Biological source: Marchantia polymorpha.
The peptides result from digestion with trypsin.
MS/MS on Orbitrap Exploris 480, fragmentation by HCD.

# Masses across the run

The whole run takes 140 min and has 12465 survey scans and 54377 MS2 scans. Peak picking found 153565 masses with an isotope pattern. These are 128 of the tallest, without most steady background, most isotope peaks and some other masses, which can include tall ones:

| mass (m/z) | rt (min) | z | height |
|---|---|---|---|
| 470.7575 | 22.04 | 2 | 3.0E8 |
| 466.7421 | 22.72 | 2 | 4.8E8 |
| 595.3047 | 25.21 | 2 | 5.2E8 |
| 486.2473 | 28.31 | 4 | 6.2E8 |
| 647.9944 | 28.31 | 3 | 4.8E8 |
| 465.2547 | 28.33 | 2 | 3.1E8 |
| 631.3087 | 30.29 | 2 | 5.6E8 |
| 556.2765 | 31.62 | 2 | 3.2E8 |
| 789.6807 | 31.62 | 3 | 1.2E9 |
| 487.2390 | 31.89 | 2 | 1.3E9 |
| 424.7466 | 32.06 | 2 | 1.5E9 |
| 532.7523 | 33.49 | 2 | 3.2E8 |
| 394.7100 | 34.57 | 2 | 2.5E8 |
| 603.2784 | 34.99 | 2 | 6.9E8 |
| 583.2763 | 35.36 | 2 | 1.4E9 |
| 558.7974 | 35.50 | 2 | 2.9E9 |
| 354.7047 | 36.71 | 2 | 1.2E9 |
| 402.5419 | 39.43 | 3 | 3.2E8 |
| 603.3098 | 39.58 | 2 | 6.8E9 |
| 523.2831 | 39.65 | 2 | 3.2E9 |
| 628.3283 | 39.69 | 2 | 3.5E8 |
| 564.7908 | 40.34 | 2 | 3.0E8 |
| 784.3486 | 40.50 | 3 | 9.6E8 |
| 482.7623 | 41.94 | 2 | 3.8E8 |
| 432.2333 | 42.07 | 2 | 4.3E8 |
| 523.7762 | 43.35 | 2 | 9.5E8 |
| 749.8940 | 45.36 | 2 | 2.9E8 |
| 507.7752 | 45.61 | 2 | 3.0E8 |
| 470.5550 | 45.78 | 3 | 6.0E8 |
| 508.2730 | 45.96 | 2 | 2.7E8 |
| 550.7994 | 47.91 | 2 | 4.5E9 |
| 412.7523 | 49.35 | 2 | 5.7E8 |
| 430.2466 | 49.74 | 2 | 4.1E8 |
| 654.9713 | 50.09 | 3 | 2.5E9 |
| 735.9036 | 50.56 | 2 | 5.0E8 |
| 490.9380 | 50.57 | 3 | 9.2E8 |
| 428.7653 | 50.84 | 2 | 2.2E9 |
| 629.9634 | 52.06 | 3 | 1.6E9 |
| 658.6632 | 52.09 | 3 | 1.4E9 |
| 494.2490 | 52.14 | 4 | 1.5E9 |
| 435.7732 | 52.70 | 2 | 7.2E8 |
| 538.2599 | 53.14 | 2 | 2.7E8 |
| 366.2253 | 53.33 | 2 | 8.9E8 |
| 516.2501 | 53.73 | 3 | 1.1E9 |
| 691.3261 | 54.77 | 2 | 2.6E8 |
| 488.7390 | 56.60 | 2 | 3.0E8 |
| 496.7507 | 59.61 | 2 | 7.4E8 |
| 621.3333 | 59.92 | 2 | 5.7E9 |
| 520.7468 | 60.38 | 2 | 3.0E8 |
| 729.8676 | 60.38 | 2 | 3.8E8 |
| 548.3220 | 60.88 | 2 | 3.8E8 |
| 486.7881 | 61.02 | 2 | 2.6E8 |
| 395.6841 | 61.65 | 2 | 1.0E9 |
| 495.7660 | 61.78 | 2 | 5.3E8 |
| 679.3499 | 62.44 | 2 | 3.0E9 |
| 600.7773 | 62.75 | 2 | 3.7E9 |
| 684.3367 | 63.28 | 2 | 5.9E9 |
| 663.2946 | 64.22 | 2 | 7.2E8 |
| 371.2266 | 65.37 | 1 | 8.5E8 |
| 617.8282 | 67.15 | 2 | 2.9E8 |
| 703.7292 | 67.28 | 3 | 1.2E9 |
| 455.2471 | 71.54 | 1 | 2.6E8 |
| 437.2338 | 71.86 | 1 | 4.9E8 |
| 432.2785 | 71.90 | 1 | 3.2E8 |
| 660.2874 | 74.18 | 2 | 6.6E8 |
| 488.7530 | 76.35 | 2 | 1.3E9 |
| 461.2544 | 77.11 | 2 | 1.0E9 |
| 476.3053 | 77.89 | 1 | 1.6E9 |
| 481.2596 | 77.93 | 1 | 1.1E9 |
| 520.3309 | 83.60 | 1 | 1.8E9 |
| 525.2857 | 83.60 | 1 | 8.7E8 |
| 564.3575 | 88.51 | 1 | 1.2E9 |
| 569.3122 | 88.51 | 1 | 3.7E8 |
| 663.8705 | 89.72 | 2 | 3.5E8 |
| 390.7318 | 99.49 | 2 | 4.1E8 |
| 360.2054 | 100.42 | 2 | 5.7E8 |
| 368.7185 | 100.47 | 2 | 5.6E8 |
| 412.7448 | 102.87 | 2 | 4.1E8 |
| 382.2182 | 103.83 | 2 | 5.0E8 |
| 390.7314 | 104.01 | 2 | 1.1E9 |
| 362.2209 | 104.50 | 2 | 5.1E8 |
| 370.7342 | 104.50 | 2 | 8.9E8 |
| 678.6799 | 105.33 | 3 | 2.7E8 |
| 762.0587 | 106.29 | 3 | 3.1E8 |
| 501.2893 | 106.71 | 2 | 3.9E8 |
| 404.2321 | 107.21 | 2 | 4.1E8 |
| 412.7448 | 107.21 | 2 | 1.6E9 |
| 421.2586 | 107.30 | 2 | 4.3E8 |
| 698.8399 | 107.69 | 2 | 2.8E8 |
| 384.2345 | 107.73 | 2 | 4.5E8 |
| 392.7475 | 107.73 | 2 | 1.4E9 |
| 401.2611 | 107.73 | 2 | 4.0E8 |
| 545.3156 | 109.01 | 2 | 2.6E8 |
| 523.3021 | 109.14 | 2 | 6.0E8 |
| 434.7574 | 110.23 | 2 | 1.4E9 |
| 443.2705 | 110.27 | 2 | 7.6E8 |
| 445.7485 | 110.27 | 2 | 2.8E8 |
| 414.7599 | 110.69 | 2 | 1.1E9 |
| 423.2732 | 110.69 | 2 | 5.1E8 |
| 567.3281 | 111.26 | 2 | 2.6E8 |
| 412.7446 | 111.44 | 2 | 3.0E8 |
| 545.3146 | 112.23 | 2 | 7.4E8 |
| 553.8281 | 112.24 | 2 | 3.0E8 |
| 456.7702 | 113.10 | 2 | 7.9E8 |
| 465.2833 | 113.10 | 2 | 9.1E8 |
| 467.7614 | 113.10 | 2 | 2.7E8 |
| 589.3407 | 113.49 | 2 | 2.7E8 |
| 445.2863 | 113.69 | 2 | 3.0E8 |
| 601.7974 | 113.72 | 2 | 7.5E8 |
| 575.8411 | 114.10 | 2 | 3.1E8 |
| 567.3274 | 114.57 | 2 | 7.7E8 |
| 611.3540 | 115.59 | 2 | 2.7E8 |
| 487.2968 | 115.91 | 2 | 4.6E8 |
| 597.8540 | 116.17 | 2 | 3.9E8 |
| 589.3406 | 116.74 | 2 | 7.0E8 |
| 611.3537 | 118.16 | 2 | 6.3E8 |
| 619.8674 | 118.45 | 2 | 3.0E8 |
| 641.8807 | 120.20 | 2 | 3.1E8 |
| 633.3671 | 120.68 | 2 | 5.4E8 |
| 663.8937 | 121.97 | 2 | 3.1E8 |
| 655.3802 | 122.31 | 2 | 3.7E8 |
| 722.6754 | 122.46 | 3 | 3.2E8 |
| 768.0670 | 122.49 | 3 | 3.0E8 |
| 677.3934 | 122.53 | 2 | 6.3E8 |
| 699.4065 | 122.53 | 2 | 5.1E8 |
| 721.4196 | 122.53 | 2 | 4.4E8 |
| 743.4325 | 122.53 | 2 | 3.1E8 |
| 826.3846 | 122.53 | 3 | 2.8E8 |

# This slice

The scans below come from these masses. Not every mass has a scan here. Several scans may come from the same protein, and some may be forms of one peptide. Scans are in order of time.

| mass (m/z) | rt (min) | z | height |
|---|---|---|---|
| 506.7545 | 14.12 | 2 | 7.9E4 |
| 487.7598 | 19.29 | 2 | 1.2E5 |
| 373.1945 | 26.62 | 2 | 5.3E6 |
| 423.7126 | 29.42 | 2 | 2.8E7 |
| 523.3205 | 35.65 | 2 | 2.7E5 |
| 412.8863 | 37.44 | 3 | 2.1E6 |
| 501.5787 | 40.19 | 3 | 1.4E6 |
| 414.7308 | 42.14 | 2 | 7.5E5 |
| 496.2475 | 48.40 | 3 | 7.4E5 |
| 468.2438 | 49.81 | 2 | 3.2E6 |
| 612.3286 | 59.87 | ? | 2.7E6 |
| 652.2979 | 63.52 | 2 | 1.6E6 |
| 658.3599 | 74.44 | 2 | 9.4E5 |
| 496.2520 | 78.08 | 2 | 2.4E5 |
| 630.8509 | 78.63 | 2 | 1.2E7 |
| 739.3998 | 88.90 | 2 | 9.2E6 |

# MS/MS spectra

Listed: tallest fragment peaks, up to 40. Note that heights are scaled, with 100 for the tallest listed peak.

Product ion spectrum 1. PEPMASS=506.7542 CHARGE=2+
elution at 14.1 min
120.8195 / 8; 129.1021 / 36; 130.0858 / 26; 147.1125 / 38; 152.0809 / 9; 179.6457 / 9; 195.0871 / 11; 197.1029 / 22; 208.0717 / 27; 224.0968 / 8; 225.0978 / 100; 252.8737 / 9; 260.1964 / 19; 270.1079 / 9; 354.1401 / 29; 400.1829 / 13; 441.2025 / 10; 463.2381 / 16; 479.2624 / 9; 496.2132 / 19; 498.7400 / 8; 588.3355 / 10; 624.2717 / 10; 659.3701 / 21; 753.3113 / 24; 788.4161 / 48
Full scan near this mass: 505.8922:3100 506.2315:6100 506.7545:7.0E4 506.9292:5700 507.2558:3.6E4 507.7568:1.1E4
Candidate peptides:
* SHEAAQELK (99%)
From: Uncharacterized protein (AXG93_492s1120, A0A176W5Y7)
Fragment annotation:
mz,ion
129.1021,y1-H2O
130.0858,y1-NH3
147.1125,y1
197.1029,a2
225.0978,b2
260.1964,y2
354.1401,b3
400.1829,internal-EAAQ
463.2381,y8^2
496.2132,b5
588.3355,y5
624.2717,b6
659.3701,y6
753.3113,b7
788.4161,y7

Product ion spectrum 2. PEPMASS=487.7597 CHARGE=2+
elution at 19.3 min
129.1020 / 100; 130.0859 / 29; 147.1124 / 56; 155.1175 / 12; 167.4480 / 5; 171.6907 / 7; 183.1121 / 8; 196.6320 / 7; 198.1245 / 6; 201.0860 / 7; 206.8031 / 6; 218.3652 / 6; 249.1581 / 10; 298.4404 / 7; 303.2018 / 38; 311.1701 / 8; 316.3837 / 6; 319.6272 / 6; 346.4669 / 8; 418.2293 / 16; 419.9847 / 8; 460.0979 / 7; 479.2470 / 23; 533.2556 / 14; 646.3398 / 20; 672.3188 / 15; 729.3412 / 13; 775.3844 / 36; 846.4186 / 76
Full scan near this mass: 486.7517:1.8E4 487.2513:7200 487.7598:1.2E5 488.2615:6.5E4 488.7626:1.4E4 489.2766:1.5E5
Candidate peptides:
* KAEIDDGVK (99%)
From: Protein kinase domain-containing protein (AXG93_406s1640, A0A176VEG7)
Fragment annotation:
mz,ion
129.1020,y1-H2O
130.0859,y1-NH3
147.1124,y1
183.1121,b2-NH3
201.0860,internal-AE
303.2018,y3
311.1701,b3-H2O
418.2293,y4
479.2470,precursor-NH3^2
533.2556,y5
646.3398,y6
672.3188,b6
729.3412,b7
775.3844,y7
846.4186,y8

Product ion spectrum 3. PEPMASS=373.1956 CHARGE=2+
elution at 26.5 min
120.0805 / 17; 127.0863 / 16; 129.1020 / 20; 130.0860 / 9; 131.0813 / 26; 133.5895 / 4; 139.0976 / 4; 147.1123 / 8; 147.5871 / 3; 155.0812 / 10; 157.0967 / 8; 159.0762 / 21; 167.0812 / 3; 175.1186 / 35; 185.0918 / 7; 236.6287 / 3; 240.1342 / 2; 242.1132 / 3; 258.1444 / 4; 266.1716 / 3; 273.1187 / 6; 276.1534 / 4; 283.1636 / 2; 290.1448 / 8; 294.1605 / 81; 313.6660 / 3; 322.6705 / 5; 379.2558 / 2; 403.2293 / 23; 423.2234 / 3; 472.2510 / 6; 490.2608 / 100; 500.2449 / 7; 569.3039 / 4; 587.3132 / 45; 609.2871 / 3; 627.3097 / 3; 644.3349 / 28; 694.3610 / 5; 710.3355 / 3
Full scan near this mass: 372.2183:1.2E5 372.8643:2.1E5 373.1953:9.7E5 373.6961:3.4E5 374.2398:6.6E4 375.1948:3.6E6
Candidate peptides:
* TGPSLDR (99%)
From: Protein kinase domain-containing protein (AXG93_406s1640, A0A176VEG7)
Fragment annotation:
mz,ion
127.0863,internal-GP-CO
131.0813,a2
155.0812,internal-GP
157.0967,internal-PS-CO
159.0762,b2
167.0812,internal-PS-H2O
175.1186,y1
185.0918,internal-PS
236.6287,y4-H2O^2
242.1132,internal-GPS
273.1187,y2-NH3
290.1448,y2
294.1605,y5^2
313.6660,y6-H2O^2
322.6705,y6^2
403.2293,y3
472.2510,y4-H2O
490.2608,y4
569.3039,y5-H2O
587.3132,y5
627.3097,y6-NH3
644.3349,y6

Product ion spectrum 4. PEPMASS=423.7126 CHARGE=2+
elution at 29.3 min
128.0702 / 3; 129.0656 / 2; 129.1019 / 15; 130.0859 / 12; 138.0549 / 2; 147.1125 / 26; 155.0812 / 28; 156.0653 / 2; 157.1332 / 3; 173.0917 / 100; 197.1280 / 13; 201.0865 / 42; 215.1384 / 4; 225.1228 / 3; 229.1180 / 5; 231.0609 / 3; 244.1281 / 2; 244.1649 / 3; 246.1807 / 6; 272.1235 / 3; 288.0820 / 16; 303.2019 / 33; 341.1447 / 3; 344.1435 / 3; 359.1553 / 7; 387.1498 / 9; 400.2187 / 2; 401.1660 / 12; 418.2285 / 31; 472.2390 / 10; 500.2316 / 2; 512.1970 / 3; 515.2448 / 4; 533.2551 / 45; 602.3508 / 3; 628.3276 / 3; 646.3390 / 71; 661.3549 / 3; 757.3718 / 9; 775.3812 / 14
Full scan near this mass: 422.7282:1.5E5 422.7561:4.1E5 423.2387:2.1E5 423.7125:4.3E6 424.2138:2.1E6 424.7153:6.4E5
Compared with scan 2, the neutral mass is about 128.09 Da lighter. Shared peaks include that scan's y1, y3, y4, y5, y6 and y7.
Candidate peptides:
* AEIDDGVK (99%)
From: Protein kinase domain-containing protein (AXG93_406s1640, A0A176VEG7)
Fragment annotation:
mz,ion
129.1019,y1-H2O
130.0859,y1-NH3
147.1125,y1
173.0917,a2
201.0865,b2
229.1180,internal-ID
231.0609,internal-DD
246.1807,y2
272.1235,internal-DGV
288.0820,internal-DDG
303.2019,y3
344.1435,internal-IDD
387.1498,internal-DDGV
400.2187,y4-H2O
401.1660,internal-IDDG
418.2285,y4
515.2448,y5-H2O
533.2551,y5
628.3276,y6-H2O
646.3390,y6
757.3718,y7-H2O
775.3812,y7

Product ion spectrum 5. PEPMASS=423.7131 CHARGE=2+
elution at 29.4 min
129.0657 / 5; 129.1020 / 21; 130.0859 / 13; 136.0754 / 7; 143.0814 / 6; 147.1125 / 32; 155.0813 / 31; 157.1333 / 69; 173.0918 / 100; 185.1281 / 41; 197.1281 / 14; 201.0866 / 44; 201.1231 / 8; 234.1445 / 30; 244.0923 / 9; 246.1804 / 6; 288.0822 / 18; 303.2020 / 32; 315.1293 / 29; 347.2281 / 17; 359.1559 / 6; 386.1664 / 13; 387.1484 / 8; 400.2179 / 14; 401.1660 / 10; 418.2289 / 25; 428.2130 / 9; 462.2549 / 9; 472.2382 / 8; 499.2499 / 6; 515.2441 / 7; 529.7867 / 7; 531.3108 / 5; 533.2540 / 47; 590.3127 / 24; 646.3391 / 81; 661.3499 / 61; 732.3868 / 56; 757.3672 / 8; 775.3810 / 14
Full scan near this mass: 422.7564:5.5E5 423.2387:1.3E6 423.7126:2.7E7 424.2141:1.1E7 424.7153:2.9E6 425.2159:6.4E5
Same precursor as scan 4 and at about the same time. Shared peaks include scan 4's b2, y1, y2, y3, y4, y5, y6 and y7.
Candidate peptides:
* AEIDDGVK (99%)
From: Protein kinase domain-containing protein (AXG93_406s1640, A0A176VEG7)
Fragment annotation:
mz,ion
129.1020,y1-H2O
130.0859,y1-NH3
147.1125,y1
173.0918,a2
201.0866,b2
246.1804,y2
288.0822,internal-DDG
303.2020,y3
387.1484,internal-DDGV
400.2179,y4-H2O
401.1660,internal-IDDG
418.2289,y4
515.2441,y5-H2O
533.2540,y5
646.3391,y6
757.3672,y7-H2O
775.3810,y7

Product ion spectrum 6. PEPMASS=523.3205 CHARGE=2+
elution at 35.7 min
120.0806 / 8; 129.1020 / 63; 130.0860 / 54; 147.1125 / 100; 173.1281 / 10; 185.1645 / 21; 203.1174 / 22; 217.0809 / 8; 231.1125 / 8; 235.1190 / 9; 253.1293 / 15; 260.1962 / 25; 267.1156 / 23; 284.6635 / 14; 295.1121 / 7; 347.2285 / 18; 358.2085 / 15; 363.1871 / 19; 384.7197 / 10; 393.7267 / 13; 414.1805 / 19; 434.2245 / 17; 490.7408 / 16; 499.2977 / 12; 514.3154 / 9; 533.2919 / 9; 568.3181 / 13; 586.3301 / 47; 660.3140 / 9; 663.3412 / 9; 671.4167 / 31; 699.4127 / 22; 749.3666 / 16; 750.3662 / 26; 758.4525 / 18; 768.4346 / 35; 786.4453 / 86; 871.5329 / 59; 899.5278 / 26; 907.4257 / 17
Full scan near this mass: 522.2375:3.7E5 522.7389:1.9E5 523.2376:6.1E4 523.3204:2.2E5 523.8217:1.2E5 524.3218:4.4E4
Candidate peptides:
* RITQSISIK (90%)
From: Uncharacterized protein (Mp_7g06170, A0AAF6BWP0)
Fragment annotation:
mz,ion
129.1020,y1-H2O
130.0860,y1-NH3
147.1125,y1
260.1962,y2
284.6635,b5-H2O^2
347.2285,y3
384.7197,b7-H2O^2
393.7267,b7^2
499.2977,b4
514.3154,precursor-H2O^2
568.3181,b5-H2O
586.3301,b5
671.4167,a6
699.4127,b6
758.4525,a7
768.4346,b7-H2O
786.4453,b7
871.5329,a8
899.5278,b8
Looks chimeric with: M[Oxidation]FSEVASEK [z=2] - b2 295.1121, y3 363.1871, y4 434.2245, y5 533.2919, y7 749.3666

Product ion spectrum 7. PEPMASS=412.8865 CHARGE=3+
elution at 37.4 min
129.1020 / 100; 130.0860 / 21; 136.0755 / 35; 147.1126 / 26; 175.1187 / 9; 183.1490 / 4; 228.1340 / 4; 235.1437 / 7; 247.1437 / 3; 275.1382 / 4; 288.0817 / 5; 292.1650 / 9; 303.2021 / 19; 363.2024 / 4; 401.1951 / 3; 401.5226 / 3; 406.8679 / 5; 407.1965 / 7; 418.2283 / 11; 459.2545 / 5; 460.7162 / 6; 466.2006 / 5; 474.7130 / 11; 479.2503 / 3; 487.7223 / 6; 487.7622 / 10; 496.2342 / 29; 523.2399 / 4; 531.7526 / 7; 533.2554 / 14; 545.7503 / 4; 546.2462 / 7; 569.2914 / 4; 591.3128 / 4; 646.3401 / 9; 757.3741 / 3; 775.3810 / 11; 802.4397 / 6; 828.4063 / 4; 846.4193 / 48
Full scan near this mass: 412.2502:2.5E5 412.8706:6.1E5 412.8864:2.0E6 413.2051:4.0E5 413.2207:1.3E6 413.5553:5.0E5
Compared with scan 2, this peptide measures about 262.13 Da heavier. The peaks in common include that scan's y1, y3, y4, y5, y6, y7 and y8.
Candidate peptides:
* VYKAEIDDGVK (99%)
From: Protein kinase domain-containing protein (AXG93_406s1640, A0A176VEG7)
Fragment annotation:
mz,ion
129.1020,y1-H2O
130.0860,y1-NH3
136.0755,imm. Y
147.1126,y1
235.1437,a2
288.0817,internal-DDG
292.1650,internal-YK
303.2021,y3
363.2024,internal-YKA
418.2283,y4
479.2503,y9-NH3^2
487.7223,b9-NH3^2
487.7622,y9^2
496.2342,b9^2
533.2554,y5
569.2914,y10^2
591.3128,b5
646.3401,y6
757.3741,y7-H2O
775.3810,y7
828.4063,y8-H2O
846.4193,y8

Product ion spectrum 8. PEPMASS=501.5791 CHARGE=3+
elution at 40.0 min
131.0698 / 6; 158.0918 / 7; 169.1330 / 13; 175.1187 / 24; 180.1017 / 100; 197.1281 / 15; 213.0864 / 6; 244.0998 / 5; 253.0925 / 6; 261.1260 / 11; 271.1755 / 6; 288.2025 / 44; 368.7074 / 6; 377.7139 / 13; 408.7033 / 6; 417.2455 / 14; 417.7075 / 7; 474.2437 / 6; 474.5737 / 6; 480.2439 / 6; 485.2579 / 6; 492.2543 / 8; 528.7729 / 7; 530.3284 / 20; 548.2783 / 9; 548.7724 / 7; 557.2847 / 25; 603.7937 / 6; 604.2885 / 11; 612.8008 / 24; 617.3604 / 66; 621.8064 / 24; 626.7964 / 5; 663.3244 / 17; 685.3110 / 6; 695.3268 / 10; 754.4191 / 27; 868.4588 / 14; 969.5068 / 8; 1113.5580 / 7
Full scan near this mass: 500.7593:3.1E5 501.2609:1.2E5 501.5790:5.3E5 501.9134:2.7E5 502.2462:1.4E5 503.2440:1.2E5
Candidate peptides:
* LM[Oxidation]EGSTNHSIELR (99%)
From: Protein kinase domain-containing protein (AXG93_406s1640, A0A176VEG7)
Fragment annotation:
mz,ion
158.0918,y1-NH3
175.1187,y1
197.1281,b2-CH4SO
261.1260,b2
271.1755,y2-NH3
288.2025,y2
368.7074,y6-H2O^2
377.7139,y6^2
417.2455,y3
480.2439,precursor-CH4SO^3
485.2579,y8^2
528.7729,y9^2
530.3284,y4
548.2783,y10-H2O^2
548.7724,y10-NH3^2
557.2847,y10^2
612.8008,y11-H2O^2
617.3604,y5
621.8064,y11^2
663.3244,y12-CH4SO^2
685.3110,b7-CH4SO
695.3268,y12^2
754.4191,y6
868.4588,y7
969.5068,y8
1113.5580,y10

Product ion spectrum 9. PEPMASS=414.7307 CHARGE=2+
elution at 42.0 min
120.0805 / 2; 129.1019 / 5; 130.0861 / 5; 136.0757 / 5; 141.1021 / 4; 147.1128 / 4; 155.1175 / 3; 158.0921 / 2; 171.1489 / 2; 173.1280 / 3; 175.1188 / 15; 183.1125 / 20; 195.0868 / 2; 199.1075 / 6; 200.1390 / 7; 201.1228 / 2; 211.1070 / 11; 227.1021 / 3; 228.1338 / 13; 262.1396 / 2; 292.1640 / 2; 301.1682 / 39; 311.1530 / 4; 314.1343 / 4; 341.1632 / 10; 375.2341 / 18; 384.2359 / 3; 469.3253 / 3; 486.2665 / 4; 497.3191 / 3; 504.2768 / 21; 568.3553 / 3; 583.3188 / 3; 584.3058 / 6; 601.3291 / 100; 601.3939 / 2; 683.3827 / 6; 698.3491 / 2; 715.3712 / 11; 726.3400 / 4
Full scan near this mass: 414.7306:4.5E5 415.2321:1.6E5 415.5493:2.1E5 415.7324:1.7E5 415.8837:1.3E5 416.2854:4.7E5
Candidate peptides:
* INPESLR (99%)
From: Protein kinase domain-containing protein (AXG93_406s1640, A0A176VEG7)
Fragment annotation:
mz,ion
158.0921,y1-NH3
173.1280,internal-SL-CO
175.1188,y1
183.1125,internal-SL-H2O
199.1075,internal-PE-CO
200.1390,a2
201.1228,internal-SL
211.1070,b2-NH3
227.1021,internal-PE
228.1338,b2
292.1640,y5-H2O^2
301.1682,y5^2
314.1343,internal-PES
375.2341,y3
486.2665,y4-H2O
504.2768,y4
583.3188,y5-H2O
584.3058,y5-NH3
601.3291,y5
698.3491,y6-NH3
715.3712,y6

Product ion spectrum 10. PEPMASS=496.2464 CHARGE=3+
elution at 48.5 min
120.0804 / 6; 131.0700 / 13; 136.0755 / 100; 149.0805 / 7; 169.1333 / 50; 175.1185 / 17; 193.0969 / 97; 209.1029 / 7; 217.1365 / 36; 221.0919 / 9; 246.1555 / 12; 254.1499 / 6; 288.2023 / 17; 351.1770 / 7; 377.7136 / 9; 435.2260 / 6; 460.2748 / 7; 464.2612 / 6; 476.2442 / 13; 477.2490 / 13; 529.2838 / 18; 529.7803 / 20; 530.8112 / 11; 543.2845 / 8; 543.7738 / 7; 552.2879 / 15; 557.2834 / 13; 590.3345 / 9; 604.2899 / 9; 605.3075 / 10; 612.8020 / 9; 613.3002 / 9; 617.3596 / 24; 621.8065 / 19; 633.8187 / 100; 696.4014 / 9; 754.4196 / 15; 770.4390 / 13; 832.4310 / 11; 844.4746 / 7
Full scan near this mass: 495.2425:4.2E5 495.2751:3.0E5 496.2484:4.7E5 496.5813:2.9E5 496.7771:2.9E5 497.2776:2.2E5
Compared with scan 8, this peptide measures about 16.00 Da lighter. Recurring here: that scan's y1, y2, y5, y6, y6^2, y10^2 and y11^2.
Candidate peptides:
* LMEGSTNHSIELR (99%)
From: Protein kinase domain-containing protein (AXG93_406s1640, A0A176VEG7)
Fragment annotation:
mz,ion
175.1185,y1
217.1365,a2
288.2023,y2
377.7136,y6^2
557.2834,y10^2
612.8020,y11-H2O^2
613.3002,y11-H2O^2 13C
617.3596,y5
621.8065,y11^2
754.4196,y6

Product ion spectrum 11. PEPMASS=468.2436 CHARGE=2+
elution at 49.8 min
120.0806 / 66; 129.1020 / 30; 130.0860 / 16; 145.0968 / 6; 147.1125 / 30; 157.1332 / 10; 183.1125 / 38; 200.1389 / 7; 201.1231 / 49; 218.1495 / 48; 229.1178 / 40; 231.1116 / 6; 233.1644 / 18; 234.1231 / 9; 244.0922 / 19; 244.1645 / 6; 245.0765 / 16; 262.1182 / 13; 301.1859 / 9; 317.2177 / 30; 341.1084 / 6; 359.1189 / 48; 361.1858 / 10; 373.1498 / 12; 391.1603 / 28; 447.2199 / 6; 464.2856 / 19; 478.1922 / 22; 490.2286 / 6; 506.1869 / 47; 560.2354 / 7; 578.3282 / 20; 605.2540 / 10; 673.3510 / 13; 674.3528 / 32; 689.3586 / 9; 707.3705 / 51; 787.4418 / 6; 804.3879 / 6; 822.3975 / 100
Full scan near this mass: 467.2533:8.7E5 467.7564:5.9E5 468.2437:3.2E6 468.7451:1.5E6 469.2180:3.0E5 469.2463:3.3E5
Candidate peptides:
* LDENFVAK (99%)
From: Protein kinase domain-containing protein (AXG93_406s1640, A0A176VEG7)
Fragment annotation:
mz,ion
120.0806,imm. F
129.1020,y1-H2O
130.0860,y1-NH3
147.1125,y1
200.1389,y2-H2O
201.1231,a2
218.1495,y2
229.1178,b2
234.1231,internal-NF-CO
244.0922,internal-EN
245.0765,internal-DE
262.1182,internal-NF
317.2177,y3
341.1084,internal-DEN-H2O
359.1189,internal-DEN
361.1858,internal-NFV
373.1498,internal-ENF-H2O
391.1603,internal-ENF
464.2856,y4
490.2286,internal-ENFV
506.1869,internal-DENF
578.3282,y5
689.3586,y6-H2O
707.3705,y6
804.3879,y7-H2O
822.3975,y7

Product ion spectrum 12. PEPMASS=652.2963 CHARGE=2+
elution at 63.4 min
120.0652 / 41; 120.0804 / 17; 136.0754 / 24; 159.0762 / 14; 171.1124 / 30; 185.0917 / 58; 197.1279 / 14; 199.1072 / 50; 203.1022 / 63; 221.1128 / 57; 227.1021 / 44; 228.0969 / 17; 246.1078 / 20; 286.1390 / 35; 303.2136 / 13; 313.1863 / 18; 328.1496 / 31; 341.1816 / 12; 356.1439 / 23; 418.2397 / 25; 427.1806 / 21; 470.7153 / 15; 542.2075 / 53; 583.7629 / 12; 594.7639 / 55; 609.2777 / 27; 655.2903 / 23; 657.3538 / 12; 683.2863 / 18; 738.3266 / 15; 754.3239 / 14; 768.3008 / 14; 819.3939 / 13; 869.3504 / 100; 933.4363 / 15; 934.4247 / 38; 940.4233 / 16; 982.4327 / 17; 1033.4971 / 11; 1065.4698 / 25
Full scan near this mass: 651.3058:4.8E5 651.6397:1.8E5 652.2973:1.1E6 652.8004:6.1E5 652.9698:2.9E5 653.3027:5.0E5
Candidate peptides:
* TPEPEEADLTTT (99%)
From: Protein kinase domain-containing protein (AXG93_406s1640, A0A176VEG7)
Fragment annotation:
mz,ion
120.0652,y1
171.1124,a2
199.1072,b2
203.1022,y2-H2O
221.1128,y2
328.1496,b3
356.1439,internal-EPE
427.1806,internal-PEEA
542.2075,internal-PEEAD
655.2903,a6
683.2863,b6
754.3239,b7
869.3504,b8
982.4327,b9
1065.4698,b10-H2O

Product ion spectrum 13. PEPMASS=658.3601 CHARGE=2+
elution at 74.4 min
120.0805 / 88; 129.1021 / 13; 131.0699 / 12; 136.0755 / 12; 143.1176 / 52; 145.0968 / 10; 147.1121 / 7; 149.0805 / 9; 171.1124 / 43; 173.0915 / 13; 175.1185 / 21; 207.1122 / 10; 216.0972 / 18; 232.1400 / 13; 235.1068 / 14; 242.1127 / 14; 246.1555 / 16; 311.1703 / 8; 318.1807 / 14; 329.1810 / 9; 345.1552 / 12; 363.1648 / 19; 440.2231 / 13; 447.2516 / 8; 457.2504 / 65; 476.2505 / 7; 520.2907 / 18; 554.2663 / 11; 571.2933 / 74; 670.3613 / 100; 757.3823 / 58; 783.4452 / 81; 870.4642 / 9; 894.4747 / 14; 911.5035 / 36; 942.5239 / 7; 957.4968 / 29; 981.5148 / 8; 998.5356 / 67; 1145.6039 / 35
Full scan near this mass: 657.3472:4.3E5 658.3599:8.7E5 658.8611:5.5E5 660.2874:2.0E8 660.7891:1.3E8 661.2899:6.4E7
Candidate peptides:
* AVFSQLVNPQGR (99%)
From: Protein kinase domain-containing protein (AXG93_406s1640, A0A176VEG7)
Fragment annotation:
mz,ion
120.0805,imm. F
143.1176,a2
171.1124,b2
175.1185,y1
207.1122,internal-FS-CO
216.0972,internal-SQ
232.1400,y2
235.1068,internal-FS
311.1703,internal-VNP
318.1807,b3
329.1810,internal-SQL
345.1552,internal-FSQ-H2O
363.1648,internal-FSQ
440.2231,y4-NH3
457.2504,y4
476.2505,internal-FSQL
554.2663,y5-NH3
571.2933,y5
670.3613,y6
783.4452,y7
894.4747,y8-NH3
911.5035,y8
981.5148,y9-NH3
998.5356,y9
1145.6039,y10

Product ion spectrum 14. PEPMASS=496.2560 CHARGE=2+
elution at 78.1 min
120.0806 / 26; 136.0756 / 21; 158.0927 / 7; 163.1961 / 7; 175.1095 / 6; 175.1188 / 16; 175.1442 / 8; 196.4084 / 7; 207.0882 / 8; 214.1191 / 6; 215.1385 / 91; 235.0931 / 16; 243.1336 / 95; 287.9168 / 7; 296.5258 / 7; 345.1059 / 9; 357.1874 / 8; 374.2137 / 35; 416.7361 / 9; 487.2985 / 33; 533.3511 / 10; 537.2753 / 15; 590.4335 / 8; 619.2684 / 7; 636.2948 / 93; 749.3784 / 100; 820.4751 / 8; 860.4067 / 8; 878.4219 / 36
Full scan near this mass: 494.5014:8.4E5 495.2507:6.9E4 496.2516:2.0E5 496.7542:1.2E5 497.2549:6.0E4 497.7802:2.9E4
Candidate peptides:
* LEIC[Methylthio]IGAAR (99%)
From: Protein kinase domain-containing protein (AXG93_406s1640, A0A176VEG7)
Fragment annotation:
mz,ion
158.0927,y1-NH3
175.1188,y1
215.1385,a2
243.1336,b2
357.1874,y4-NH3
374.2137,y4
487.2985,y5
619.2684,y6-NH3
636.2948,y6
749.3784,y7
860.4067,y8-H2O
878.4219,y8

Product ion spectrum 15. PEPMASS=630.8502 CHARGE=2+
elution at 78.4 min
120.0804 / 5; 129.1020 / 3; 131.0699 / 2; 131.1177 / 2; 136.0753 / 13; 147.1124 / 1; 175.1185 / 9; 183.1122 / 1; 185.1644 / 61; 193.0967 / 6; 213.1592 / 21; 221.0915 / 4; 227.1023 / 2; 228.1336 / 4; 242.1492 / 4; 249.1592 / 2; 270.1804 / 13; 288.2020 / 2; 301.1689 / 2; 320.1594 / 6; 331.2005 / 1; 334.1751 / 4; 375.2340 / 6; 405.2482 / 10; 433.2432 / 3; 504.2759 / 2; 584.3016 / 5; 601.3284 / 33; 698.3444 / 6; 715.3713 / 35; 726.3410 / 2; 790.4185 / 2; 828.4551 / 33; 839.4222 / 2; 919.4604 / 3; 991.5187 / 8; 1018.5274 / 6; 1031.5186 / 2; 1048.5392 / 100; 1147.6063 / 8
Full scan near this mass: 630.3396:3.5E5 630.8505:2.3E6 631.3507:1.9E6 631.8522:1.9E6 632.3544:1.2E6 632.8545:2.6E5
Relative to scan 9, the neutral mass is about 432.24 Da heavier. Recurring here: scan 9's y1, y3, y4, y5, y5^2 and y6.
Candidate peptides:
* LVGYINPESLR (99%)
From: Protein kinase domain-containing protein (AXG93_406s1640, A0A176VEG7)
Fragment annotation:
mz,ion
136.0753,imm. Y
175.1185,y1
185.1644,a2
193.0967,internal-GY-CO
213.1592,b2
221.0915,internal-GY
227.1023,internal-PE
228.1336,internal-IN
270.1804,b3
288.2020,y2
301.1689,y5^2
320.1594,internal-VGY
334.1751,internal-GYI
375.2340,y3
405.2482,a4
433.2432,b4
504.2759,y4
584.3016,y5-NH3
601.3284,y5
698.3444,y6-NH3
715.3713,y6
828.4551,y7
991.5187,y8
1031.5186,y9-NH3
1048.5392,y9
1147.6063,y10

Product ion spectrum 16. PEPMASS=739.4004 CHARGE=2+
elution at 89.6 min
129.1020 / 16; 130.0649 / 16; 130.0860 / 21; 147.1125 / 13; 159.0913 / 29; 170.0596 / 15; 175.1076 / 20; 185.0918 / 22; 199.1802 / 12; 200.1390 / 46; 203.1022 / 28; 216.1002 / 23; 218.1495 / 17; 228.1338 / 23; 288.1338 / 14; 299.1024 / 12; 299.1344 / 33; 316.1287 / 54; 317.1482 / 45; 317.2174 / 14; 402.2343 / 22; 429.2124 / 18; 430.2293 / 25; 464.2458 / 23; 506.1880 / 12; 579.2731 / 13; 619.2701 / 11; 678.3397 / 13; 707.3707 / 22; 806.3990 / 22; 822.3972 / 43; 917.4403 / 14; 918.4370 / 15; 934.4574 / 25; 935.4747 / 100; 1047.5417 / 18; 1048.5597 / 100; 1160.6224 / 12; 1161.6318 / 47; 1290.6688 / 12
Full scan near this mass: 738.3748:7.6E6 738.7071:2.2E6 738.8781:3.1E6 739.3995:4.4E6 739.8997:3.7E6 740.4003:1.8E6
Against scan 11, this peptide measures about 542.31 Da heavier. Shared peaks include scan 11's y1, y2, y3, y6 and y7.
Candidate peptides:
* TTNILLDENFVAK (99%)
From: Protein kinase domain-containing protein (AXG93_406s1640, A0A176VEG7)
Fragment annotation:
mz,ion
129.1020,y1-H2O
130.0860,y1-NH3
147.1125,y1
175.1076,a2
185.0918,b2-H2O
200.1390,y2-H2O
203.1022,b2
218.1495,y2
228.1338,internal-NI
299.1344,b3-H2O
317.1482,b3
317.2174,y3
402.2343,a4
430.2293,b4
506.1880,internal-DENF
707.3707,y6
822.3972,y7
935.4747,y8
1048.5597,y9

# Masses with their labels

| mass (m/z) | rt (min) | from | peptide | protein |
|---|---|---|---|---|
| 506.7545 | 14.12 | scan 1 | SHEAAQELK | Uncharacterized protein (A0A176W5Y7) |
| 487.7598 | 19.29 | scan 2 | KAEIDDGVK | Protein kinase domain-containing protein (A0A176VEG7) |
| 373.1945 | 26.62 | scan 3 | TGPSLDR | Protein kinase domain-containing protein (A0A176VEG7) |
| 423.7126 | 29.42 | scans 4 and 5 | AEIDDGVK | Protein kinase domain-containing protein (A0A176VEG7) |
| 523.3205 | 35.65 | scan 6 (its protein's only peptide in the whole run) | RITQSISIK | Uncharacterized protein (A0AAF6BWP0) (rests on one peptide) |
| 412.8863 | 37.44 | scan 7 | VYKAEIDDGVK | Protein kinase domain-containing protein (A0A176VEG7) |
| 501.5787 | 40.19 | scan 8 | LM[Oxidation]EGSTNHSIELR | Protein kinase domain-containing protein (A0A176VEG7) |
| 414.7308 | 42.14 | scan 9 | INPESLR | Protein kinase domain-containing protein (A0A176VEG7) |
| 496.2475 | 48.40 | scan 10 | LMEGSTNHSIELR | Protein kinase domain-containing protein (A0A176VEG7) |
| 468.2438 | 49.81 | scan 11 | LDENFVAK | Protein kinase domain-containing protein (A0A176VEG7) |
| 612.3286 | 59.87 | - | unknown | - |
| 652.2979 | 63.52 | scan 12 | TPEPEEADLTTT | Protein kinase domain-containing protein (A0A176VEG7) |
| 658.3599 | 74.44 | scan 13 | AVFSQLVNPQGR | Protein kinase domain-containing protein (A0A176VEG7) |
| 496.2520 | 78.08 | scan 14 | LEIC[Methylthio]IGAAR | Protein kinase domain-containing protein (A0A176VEG7) |
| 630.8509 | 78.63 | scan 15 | LVGYINPESLR | Protein kinase domain-containing protein (A0A176VEG7) |
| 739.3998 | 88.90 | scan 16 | TTNILLDENFVAK | Protein kinase domain-containing protein (A0A176VEG7) |

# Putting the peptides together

- Scans 2, 3, 4, 5, 7, 8, 9, 10, 11, 12, 13, 14, 15 and 16: 12 peptides of Protein kinase domain-containing protein (AXG93_406s1640, A0A176VEG7). These scans cover residues 568-578, 653-661, 681-693, 702-708, 787-797, 839-851, 855-866 and 883-894 of its 958 residues.